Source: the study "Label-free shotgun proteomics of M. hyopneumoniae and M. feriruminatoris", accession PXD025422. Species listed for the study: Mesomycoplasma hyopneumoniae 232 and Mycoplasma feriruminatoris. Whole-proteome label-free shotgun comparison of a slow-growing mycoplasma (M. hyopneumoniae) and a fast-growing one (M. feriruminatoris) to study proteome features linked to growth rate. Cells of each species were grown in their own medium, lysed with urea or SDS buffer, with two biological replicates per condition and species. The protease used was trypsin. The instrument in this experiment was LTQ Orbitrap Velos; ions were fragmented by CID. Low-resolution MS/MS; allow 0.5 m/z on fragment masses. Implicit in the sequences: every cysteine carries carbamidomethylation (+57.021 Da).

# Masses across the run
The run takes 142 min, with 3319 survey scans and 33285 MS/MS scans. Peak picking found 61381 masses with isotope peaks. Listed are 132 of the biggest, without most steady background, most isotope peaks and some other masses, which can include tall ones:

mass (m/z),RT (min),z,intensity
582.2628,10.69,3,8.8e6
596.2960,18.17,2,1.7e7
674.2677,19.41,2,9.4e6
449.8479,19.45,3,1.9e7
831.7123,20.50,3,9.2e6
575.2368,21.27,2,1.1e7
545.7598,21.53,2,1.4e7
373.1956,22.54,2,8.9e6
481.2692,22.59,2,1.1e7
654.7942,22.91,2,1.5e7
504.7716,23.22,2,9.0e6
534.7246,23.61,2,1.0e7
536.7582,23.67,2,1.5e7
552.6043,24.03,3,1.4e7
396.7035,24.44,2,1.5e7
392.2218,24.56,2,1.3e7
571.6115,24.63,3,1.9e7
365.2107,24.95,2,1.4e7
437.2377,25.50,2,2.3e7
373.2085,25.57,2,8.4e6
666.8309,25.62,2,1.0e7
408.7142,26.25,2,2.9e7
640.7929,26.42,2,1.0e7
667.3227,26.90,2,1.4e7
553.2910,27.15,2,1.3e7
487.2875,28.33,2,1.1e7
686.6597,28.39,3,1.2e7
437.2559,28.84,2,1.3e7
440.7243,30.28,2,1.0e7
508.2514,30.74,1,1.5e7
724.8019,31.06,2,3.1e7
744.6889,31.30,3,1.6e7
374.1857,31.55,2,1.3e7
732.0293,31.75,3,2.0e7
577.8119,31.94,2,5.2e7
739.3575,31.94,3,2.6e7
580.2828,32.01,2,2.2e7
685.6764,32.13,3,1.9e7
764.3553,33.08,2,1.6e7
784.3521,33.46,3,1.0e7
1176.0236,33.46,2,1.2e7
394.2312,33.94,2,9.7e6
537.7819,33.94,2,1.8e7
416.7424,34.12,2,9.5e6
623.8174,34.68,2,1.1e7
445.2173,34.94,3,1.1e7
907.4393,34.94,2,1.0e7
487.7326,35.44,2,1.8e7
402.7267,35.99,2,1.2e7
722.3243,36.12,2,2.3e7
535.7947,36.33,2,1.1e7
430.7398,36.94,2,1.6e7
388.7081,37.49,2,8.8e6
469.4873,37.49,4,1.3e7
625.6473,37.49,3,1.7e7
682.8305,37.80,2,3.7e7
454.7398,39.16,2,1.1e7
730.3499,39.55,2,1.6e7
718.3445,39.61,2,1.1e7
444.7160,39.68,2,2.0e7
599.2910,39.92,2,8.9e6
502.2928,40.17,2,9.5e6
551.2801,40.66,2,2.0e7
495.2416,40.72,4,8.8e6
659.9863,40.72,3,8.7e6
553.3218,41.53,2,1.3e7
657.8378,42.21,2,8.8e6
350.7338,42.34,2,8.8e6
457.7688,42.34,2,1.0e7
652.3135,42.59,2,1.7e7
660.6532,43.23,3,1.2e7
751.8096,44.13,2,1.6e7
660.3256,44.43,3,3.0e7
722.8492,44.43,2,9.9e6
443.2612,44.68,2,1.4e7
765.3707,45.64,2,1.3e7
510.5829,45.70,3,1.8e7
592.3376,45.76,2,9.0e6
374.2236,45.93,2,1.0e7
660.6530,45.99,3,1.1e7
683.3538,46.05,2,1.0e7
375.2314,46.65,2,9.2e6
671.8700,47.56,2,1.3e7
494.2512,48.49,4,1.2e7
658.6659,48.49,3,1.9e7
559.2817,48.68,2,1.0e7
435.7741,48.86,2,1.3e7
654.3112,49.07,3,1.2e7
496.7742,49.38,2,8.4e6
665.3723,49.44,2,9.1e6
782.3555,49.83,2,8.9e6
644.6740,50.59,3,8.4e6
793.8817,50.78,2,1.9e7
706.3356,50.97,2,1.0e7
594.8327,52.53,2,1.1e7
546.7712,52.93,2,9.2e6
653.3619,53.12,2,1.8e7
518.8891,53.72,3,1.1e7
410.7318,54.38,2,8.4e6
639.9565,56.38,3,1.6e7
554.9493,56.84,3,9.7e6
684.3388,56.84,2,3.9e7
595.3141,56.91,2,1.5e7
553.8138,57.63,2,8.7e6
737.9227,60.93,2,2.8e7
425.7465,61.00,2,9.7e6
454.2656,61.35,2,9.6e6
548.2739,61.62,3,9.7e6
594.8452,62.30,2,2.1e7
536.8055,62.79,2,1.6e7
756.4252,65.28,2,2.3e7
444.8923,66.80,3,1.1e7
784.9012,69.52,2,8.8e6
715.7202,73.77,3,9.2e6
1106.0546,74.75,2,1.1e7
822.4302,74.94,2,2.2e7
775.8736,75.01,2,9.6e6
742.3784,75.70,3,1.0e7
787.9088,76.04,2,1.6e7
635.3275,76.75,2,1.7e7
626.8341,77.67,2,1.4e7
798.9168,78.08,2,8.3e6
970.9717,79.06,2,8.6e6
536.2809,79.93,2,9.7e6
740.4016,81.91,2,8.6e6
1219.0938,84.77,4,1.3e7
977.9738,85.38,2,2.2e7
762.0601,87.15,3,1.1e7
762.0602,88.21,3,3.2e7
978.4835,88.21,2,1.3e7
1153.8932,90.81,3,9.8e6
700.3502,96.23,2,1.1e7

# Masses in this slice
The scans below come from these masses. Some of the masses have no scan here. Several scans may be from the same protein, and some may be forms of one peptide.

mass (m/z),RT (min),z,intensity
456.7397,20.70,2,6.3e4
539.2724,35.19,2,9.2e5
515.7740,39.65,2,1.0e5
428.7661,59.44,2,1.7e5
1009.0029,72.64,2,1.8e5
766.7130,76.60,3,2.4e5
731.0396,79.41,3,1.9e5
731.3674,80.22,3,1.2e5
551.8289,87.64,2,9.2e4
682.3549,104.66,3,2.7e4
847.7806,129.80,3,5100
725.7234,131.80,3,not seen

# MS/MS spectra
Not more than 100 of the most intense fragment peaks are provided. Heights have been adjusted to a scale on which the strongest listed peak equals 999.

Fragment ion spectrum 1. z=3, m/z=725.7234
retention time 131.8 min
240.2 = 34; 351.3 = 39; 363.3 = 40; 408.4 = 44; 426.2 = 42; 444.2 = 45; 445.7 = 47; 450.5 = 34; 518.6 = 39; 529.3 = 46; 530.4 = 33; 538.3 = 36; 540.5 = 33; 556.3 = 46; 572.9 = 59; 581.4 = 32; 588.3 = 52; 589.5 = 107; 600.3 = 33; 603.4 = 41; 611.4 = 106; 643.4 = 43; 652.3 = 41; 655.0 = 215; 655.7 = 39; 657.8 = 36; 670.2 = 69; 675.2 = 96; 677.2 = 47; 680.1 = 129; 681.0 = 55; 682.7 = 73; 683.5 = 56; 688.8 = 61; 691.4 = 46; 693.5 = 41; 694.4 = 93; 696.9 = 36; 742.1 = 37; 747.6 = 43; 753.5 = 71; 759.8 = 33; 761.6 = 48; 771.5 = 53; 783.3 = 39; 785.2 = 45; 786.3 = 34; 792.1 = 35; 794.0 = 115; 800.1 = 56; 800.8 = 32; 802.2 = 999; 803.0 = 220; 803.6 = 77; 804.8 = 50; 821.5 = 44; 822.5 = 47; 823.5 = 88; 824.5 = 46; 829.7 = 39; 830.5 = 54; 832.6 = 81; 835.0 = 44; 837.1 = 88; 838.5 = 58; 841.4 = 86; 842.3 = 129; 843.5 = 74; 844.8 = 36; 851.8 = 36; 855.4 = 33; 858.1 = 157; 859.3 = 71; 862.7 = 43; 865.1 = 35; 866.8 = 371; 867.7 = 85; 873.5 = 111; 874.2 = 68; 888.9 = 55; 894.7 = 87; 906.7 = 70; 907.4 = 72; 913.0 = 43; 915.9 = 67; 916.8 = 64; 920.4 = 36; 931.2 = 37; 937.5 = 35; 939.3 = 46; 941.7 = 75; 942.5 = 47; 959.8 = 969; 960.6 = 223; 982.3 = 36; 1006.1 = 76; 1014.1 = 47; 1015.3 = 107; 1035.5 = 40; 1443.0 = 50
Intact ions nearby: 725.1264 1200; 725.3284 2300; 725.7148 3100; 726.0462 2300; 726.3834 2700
Leading candidate: none found

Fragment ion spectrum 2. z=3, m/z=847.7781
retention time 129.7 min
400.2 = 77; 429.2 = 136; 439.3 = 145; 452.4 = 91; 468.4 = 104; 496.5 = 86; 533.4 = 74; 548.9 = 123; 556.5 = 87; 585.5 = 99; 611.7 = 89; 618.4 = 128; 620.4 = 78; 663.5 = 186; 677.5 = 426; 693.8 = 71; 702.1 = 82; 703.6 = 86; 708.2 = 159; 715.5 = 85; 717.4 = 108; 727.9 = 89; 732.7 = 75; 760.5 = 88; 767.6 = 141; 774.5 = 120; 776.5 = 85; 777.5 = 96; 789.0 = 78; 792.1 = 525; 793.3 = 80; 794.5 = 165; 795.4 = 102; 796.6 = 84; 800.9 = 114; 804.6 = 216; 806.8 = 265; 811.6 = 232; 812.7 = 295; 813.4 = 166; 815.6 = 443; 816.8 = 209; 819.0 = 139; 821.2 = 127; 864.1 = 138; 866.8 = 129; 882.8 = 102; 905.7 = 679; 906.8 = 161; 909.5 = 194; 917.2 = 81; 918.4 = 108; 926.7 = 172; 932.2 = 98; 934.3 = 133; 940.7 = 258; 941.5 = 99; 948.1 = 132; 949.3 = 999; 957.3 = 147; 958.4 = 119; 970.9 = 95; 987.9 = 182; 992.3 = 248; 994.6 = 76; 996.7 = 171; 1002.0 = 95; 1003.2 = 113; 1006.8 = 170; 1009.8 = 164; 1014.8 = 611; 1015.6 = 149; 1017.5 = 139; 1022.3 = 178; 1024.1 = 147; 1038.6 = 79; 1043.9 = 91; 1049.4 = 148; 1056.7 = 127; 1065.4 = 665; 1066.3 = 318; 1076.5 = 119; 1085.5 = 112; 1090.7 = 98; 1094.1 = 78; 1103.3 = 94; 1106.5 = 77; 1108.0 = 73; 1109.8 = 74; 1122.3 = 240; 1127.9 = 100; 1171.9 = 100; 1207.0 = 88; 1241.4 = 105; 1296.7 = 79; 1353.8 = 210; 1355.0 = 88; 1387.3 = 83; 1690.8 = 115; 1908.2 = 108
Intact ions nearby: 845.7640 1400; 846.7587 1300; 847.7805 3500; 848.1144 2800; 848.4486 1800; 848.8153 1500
Leading candidate: unassigned

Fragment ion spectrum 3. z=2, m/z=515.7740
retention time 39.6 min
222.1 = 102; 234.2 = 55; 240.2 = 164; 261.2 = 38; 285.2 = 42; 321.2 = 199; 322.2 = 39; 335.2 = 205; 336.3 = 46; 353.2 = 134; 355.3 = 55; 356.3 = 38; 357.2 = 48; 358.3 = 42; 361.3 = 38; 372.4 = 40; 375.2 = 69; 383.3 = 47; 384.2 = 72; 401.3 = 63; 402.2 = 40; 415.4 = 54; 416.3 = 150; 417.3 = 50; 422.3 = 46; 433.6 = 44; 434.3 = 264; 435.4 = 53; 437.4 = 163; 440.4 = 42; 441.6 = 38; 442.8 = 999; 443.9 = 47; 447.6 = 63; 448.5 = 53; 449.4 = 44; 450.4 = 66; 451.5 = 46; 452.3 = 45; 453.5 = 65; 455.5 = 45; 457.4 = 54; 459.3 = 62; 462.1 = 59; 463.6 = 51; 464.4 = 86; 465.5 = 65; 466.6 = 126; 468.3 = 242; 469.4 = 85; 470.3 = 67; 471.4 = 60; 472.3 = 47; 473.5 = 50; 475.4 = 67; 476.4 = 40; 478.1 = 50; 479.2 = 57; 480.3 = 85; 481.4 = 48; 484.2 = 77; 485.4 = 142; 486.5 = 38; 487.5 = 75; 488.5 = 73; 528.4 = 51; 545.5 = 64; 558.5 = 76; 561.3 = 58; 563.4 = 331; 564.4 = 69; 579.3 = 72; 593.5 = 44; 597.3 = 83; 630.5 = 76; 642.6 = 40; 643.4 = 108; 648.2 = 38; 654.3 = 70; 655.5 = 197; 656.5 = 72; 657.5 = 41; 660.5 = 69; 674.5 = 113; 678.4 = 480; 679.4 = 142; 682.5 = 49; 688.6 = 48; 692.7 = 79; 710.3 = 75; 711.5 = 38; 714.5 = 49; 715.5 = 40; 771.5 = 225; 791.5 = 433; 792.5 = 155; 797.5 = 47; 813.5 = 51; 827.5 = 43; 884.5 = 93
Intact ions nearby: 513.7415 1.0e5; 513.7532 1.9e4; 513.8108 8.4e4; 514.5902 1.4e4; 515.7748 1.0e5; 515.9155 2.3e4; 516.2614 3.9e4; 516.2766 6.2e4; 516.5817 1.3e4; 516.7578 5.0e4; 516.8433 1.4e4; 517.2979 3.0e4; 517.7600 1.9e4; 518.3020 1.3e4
Leading candidate: [Gln->pyro-Glu]-QKLDEISSK 99%
Fragment assignments:
b2-H2O 222.1
y2 234.2
b2 240.2
y3 321.2
b3-H2O 335.2
b3 353.2
y4-H2O 416.3
y4 434.3
y4 isotope 435.4
b8^2+ 442.8
b4 468.3
b4 isotope 469.4
y5 563.4
y5 isotope 564.4
b5-H2O 579.3
b5 597.3
y6 678.4
y6 isotope 679.4
b6 710.3
b6 isotope 711.5
y7 791.5
y7 isotope 792.5
b7 797.5
b8 884.5

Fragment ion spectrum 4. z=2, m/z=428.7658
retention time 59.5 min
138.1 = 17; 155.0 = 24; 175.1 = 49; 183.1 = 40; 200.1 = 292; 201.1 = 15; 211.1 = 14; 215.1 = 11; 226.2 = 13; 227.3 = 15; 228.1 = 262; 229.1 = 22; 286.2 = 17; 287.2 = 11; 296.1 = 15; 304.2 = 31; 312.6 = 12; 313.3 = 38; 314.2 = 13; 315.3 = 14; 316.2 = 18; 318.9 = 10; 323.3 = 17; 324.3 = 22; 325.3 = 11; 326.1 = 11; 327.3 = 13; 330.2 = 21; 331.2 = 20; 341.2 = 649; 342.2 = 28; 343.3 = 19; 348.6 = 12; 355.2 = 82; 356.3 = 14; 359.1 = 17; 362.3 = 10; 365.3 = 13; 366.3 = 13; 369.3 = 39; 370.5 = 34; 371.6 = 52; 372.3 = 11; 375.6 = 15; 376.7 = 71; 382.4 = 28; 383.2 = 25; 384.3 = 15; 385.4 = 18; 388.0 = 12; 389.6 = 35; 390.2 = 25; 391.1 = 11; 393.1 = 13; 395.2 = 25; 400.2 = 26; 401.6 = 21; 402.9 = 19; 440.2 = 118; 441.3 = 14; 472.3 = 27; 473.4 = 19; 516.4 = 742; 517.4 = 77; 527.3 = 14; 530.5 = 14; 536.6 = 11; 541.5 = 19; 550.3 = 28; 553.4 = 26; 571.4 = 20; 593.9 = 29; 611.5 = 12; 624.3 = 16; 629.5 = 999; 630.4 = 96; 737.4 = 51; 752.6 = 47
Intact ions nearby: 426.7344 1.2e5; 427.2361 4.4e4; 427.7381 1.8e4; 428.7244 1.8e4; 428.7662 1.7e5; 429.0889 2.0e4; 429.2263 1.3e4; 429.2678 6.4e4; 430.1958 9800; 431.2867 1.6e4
Leading candidate: NLLVLER 50%; alternatively NLLVIER 50%
Fragment assignments (first sequence):
y1 175.1
a2 200.1
b2 228.1
y2 304.2
a3 313.3
b3-NH3 324.3
b3 341.2
y3-NH3 400.2
b4 440.2
b4 isotope 441.3
y4 516.4
y4 isotope 517.4
b5 553.4
y5 629.5
y5 isotope 630.4

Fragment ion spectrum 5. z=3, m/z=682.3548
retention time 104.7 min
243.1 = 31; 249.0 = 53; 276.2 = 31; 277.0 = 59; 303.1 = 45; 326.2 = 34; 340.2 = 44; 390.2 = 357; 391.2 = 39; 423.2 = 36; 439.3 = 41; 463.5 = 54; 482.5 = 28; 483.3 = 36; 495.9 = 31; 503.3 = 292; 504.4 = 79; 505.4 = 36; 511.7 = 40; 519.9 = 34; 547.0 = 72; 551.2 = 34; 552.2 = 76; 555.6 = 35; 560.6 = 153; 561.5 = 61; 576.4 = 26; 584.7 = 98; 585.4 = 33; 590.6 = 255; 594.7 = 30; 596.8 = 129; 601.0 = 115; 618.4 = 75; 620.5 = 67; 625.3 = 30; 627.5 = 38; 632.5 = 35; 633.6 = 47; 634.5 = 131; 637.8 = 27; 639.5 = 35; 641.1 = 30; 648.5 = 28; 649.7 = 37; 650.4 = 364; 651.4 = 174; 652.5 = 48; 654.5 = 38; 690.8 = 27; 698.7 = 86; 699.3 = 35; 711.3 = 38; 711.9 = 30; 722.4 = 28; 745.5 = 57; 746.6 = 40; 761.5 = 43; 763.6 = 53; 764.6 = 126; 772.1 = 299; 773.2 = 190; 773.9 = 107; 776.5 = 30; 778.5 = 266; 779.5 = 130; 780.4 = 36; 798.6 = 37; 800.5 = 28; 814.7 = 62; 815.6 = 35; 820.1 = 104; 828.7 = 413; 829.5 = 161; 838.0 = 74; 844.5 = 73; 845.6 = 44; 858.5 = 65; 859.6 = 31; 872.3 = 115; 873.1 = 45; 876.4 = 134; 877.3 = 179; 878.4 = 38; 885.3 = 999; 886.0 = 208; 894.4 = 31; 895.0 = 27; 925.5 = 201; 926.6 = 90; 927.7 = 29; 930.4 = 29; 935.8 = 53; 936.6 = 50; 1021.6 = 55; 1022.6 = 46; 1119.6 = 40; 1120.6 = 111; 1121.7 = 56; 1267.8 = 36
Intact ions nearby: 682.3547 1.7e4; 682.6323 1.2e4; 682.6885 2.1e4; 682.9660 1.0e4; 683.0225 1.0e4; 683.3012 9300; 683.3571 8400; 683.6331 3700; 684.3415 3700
Leading candidate: FEPNKLEYVFQFISQR 99%
Fragment assignments:
y3 390.2
y3 isotope 391.2
y4 503.3
y4 isotope 504.4
y14^3+ 590.6
b10^2+ 634.5
y5 650.4
y5 isotope 651.4
b11^2+ 698.7
y6-NH3 761.5
b12^2+ 772.1
y6 778.5
b13^2+ 828.7
b7 858.5
b7 isotope 859.6
b14^2+ 872.3
y14^2+ 885.3
y7 925.5
y7 isotope 926.6
b8 1021.6
b9 1120.6
b9 isotope 1121.7

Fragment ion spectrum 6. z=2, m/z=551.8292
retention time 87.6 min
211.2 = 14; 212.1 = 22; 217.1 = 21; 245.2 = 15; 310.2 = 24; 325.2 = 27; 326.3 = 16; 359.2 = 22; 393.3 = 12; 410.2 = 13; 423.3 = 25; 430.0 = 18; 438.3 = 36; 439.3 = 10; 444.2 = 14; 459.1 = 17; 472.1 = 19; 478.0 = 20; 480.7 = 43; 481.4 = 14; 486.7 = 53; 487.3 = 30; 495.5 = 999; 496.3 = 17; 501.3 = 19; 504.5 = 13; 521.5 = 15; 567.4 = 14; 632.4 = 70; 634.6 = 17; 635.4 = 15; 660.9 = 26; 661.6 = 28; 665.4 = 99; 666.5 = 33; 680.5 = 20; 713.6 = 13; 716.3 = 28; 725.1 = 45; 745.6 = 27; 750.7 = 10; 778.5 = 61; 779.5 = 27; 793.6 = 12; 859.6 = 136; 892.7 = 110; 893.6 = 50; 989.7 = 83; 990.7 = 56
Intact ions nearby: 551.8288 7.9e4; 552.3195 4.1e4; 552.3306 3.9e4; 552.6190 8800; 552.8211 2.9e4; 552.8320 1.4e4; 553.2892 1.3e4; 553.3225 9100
Leading candidate: IPNLLEIYK 99%
Fragment assignments:
y2 310.2
b3 325.2
y3 423.3
b4 438.3
b4 isotope 439.3
y8^2+ 495.5
y5 665.4
y5 isotope 666.5
b6 680.5
y6 778.5
y6 isotope 779.5
b7 793.6
y7 892.7
y7 isotope 893.6
y8 989.7
y8 isotope 990.7

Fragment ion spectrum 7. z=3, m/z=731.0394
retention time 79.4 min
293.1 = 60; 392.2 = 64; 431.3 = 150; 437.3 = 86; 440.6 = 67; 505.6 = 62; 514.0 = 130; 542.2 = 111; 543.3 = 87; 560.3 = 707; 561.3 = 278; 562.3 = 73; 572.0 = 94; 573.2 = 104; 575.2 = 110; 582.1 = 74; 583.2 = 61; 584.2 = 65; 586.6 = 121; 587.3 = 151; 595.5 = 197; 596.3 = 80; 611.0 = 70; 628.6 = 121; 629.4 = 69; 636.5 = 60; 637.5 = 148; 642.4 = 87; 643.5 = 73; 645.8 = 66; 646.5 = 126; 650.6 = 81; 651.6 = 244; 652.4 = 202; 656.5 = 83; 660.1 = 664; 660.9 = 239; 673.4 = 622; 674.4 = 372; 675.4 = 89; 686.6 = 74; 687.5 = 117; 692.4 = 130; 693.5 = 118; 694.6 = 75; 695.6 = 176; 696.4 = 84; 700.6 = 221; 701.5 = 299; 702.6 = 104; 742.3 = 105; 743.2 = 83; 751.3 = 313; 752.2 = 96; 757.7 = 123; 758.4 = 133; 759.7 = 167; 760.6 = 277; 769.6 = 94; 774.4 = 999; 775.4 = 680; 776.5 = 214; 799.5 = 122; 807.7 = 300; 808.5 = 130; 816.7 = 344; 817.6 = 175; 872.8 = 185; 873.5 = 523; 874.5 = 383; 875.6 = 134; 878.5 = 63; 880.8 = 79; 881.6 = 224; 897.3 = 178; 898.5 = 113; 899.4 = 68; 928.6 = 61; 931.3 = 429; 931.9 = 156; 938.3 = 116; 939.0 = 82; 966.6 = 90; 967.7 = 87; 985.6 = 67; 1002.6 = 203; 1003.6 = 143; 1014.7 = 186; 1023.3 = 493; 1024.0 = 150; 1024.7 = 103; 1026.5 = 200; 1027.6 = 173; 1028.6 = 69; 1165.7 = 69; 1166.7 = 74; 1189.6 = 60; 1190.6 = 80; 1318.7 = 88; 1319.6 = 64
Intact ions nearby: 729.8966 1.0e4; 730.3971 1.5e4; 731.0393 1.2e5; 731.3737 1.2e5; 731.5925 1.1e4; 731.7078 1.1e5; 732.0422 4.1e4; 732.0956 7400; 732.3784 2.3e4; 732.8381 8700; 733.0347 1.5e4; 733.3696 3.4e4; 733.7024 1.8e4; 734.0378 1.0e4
Leading candidate: VTHVFNAQEYEVTLENGIK 99%
Fragment assignments:
y4 431.3
b4 437.3
b9^2+ 514.0
y5 560.3
y5 isotope 561.3
b5 584.2
b10^2+ 595.5
b11^2+ 660.1
y6 673.4
y7 774.4
b14^2+ 816.7
y8 873.5
b16^2+ 938.3
b17^2+ 966.6
y9-NH3 985.6
y9 1002.6
y9 isotope 1003.6
b18^2+ 1023.3
b9 1026.5
y10 1165.7
b10 1189.6
b11 1318.7
b11 isotope 1319.6

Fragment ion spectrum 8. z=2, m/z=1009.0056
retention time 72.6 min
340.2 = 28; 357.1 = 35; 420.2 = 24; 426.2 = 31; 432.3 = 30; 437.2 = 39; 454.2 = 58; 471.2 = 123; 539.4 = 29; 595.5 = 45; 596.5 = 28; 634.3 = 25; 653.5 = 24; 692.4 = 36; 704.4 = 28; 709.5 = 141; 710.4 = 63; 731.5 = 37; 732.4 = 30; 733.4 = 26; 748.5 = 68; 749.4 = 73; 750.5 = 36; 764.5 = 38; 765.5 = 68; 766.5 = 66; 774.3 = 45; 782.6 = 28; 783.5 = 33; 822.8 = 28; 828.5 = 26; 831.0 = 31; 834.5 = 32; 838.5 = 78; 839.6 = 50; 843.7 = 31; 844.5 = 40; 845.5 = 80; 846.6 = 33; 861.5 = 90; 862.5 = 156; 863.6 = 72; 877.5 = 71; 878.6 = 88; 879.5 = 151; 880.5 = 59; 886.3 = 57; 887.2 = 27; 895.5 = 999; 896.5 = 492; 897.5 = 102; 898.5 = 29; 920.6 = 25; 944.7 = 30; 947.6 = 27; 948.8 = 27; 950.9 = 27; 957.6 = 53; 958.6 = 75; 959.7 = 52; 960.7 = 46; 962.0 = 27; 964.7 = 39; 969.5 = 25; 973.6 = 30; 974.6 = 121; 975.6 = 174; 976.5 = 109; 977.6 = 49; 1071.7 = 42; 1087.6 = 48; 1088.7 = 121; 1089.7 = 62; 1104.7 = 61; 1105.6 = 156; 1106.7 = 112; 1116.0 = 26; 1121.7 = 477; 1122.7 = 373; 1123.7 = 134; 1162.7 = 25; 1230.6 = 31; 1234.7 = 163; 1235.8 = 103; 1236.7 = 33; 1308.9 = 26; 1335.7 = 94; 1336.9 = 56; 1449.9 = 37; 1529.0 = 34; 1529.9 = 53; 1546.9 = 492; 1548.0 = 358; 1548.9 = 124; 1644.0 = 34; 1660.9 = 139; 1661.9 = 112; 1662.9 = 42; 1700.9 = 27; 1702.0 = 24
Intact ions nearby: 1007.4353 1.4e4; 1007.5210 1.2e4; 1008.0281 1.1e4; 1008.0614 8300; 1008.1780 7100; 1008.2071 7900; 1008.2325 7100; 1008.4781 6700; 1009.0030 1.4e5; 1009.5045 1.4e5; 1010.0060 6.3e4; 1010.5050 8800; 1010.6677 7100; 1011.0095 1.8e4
Leading candidate: NNQNPNTLIIGENYDGLK 99%
Fragment assignments:
b3-NH3 340.2
b3 357.1
y4 432.3
b4-NH3 454.2
b4 471.2
y5 595.5
y6-NH3 692.4
y6 709.5
y6 isotope 710.4
b7 783.5
y15^2+ 831.0
y7 838.5
y7 isotope 839.6
y8-H2O 877.5
b8-H2O 878.6
b8-NH3 879.5
b8-NH3 isotope 880.5
y8 895.5
b10-NH3 1105.6
b10-NH3 isotope 1106.7
y10 1121.7
y11 1234.7
y11 isotope 1235.8
y12 1335.7
y12 isotope 1336.9
y13 1449.9
y14 1546.9
y14 isotope 1548.0
y15 1660.9
y15 isotope 1661.9
b15 1700.9
b15 isotope 1702.0

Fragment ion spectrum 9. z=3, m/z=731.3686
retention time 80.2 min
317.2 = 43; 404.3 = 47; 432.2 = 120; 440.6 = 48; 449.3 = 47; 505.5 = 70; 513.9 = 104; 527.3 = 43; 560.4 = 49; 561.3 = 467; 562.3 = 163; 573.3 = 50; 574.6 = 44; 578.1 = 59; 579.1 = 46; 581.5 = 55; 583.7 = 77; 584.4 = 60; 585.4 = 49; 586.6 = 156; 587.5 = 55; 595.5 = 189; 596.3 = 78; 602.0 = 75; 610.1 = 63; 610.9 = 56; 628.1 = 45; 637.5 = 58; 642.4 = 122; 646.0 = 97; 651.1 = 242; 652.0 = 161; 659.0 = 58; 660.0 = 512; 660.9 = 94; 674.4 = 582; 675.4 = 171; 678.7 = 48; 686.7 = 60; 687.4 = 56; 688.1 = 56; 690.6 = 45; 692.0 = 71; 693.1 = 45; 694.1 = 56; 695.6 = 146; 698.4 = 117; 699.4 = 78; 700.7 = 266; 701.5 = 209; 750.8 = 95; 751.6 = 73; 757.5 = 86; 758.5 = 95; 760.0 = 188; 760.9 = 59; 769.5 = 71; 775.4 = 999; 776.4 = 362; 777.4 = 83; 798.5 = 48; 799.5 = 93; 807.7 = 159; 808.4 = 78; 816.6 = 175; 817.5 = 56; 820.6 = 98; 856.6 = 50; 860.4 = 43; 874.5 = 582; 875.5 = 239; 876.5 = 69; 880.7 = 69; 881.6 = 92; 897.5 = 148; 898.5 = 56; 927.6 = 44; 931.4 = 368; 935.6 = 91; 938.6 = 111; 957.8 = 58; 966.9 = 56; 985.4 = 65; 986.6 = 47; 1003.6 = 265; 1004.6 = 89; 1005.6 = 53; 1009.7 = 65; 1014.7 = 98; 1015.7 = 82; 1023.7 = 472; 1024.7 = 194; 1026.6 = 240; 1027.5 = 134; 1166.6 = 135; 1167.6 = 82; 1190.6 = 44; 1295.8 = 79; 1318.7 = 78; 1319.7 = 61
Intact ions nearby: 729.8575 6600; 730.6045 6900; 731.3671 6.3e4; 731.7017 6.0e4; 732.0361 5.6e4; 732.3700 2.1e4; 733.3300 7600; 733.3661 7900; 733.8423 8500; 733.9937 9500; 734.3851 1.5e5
Compared with scan 7, the neutral mass is about 0.99 Da heavier. Shared peaks include that scan's b9, b9^2+, b10^2+, b11, b11^2+, b14^2+, b16^2+ and b18^2+.
Leading candidate: VTHVFNAQEYEVTLEN[Deamidated]GIK 98%
Fragment assignments:
y3 317.2
y4 432.2
b9^2+ 513.9
y5 561.3
y5 isotope 562.3
b5 584.4
b10^2+ 595.5
b11^2+ 660.0
y6 674.4
y6 isotope 675.4
b6 698.4
y7-NH3 758.5
b13^2+ 760.0
b7 769.5
y7 775.4
y7 isotope 776.4
b14^2+ 816.6
y8-H2O 856.6
y8 874.5
y8 isotope 875.5
b8 897.5
b8 isotope 898.5
b16^2+ 938.6
y9 1003.6
y9 isotope 1004.6
b18-H2O^2+ 1014.7
b18^2+ 1023.7
b9 1026.6
b9 isotope 1027.5
y10 1166.6
y10 isotope 1167.6
y11 1295.8
b11 1318.7
b11 isotope 1319.7

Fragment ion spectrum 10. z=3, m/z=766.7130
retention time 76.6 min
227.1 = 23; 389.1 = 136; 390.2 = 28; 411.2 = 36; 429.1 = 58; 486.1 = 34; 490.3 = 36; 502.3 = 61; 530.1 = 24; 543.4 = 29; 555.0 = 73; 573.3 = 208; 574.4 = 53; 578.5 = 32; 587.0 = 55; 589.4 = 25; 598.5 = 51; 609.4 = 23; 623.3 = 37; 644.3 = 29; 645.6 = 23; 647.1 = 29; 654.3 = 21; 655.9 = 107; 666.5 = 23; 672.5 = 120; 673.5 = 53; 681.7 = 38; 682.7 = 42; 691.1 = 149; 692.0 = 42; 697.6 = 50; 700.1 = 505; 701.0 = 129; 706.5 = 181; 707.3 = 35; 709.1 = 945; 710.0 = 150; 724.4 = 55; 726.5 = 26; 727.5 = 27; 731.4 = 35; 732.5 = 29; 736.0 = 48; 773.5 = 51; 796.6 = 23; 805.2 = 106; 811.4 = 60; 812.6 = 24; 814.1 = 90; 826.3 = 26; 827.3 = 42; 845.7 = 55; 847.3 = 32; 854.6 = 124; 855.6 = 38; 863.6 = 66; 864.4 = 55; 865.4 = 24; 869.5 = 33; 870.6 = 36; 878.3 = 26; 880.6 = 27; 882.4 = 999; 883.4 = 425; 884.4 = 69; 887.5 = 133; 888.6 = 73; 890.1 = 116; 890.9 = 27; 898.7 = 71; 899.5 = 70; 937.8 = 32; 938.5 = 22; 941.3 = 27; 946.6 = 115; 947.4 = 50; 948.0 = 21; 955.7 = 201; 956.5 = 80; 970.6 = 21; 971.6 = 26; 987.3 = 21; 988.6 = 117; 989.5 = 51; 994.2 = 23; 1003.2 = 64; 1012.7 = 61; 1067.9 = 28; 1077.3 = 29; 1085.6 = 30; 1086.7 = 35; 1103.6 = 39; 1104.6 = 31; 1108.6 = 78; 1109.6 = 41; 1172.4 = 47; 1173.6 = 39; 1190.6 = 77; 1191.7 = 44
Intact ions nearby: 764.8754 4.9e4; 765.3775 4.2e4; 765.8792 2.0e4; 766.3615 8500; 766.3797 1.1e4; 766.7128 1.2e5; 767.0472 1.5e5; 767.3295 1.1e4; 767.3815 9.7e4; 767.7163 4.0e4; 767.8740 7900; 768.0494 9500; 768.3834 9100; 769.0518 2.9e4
Leading candidate: TGFRFDSAPESDTNTVAILEK 99%
Fragment assignments:
y3 389.1
y3 isotope 390.2
y4 502.3
y5 573.3
y5 isotope 574.4
b5 609.4
b12^2+ 655.9
y6 672.5
y6 isotope 673.5
y13-H2O^2+ 700.1
b13^2+ 706.5
y13^2+ 709.1
b6 724.4
y7 773.5
b15-H2O^2+ or b15-NH3^2+ 805.2
b7 811.4
b7 isotope 812.6
b15^2+ 814.1
b16-H2O^2+ 854.6
y8-H2O 869.5
b8 882.4
b8 isotope 883.4
y8 887.5
y8 isotope 888.6
b17-H2O^2+ 890.1
b18-H2O^2+ 946.6
b18^2+ 955.7
y9-H2O 970.6
y9 988.6
y9 isotope 989.5
y10 1103.6
y10 isotope 1104.6
b10 1108.6
b10 isotope 1109.6
y11 1190.6
y11 isotope 1191.7

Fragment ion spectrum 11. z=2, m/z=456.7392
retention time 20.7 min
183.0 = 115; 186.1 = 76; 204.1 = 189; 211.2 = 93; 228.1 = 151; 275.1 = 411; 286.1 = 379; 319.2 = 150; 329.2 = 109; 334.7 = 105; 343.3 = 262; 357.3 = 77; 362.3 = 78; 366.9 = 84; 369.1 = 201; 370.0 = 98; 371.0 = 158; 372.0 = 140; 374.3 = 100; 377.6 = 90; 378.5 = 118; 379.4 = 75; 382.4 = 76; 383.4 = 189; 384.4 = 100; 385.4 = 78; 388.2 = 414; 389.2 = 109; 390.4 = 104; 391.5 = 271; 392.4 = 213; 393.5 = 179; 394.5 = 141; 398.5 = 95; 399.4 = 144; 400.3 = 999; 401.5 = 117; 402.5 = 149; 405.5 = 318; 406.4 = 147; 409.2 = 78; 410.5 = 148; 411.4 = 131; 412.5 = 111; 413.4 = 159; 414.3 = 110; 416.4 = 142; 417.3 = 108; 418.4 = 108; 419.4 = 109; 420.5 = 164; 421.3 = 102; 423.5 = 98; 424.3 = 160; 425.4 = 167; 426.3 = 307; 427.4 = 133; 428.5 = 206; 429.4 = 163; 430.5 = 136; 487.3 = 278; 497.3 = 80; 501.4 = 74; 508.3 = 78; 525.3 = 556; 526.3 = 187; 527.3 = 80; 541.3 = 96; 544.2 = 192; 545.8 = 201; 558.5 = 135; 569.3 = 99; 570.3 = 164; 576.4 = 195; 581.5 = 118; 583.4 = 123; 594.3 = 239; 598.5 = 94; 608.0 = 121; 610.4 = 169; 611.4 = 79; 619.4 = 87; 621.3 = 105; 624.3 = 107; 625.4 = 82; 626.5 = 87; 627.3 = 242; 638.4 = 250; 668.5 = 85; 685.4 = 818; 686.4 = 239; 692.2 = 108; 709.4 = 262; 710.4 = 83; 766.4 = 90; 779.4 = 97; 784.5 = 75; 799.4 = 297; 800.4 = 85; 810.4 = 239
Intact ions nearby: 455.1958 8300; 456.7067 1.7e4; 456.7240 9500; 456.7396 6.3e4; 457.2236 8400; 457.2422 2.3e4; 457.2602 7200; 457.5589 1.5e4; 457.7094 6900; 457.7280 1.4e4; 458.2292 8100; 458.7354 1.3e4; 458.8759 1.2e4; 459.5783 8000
Leading candidate: LNCHIAGK 99%
Fragment assignments:
y2-H2O 186.1
y2 204.1
b2-NH3 211.2
b2 228.1
y3 275.1
b3 or y4 388.2
y7^2+ 400.3
a4 497.3
y5 525.3
y5 isotope 526.3
b5-NH3 621.3
b5 638.4
y6 685.4
y6 isotope 686.4
b6 709.4
b6 isotope 710.4
b7 766.4
y7 799.4
y7 isotope 800.4

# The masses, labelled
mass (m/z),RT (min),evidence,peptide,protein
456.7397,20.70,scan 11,LNCHIAGK,infA
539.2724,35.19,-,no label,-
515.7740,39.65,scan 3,[Gln->pyro-Glu]-QKLDEISSK,mhp399
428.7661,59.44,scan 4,NLLVLER (I or L uncertain),mhp399
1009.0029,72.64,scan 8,NNQNPNTLIIGENYDGLK,mhp399
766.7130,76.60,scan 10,TGFRFDSAPESDTNTVAILEK,mhp399
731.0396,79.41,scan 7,VTHVFNAQEYEVTLENGIK,infA
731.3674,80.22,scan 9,VTHVFNAQEYEVTLEN[Deamidated]GIK,infA
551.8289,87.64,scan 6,IPNLLEIYK,mhp399
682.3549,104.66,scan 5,FEPNKLEYVFQFISQR,mhp399
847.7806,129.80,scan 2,no label,-
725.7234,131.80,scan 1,no label,-

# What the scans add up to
- Scans 3, 4, 5, 6, 8 and 10: 6 peptides of Type III restriction-modification system: methylase (mhp399, Q600Q6, Mesomycoplasma hyopneumoniae). These scans cover residues 6-23, 40-55, 58-78 and 89-113 of its 131 residues.
- Scans 7, 9 and 11: 2 peptides of Translation initiation factor IF-1 (infA, Q601J2, Mesomycoplasma hyopneumoniae). These scans cover residues 16-42 of its 75 residues.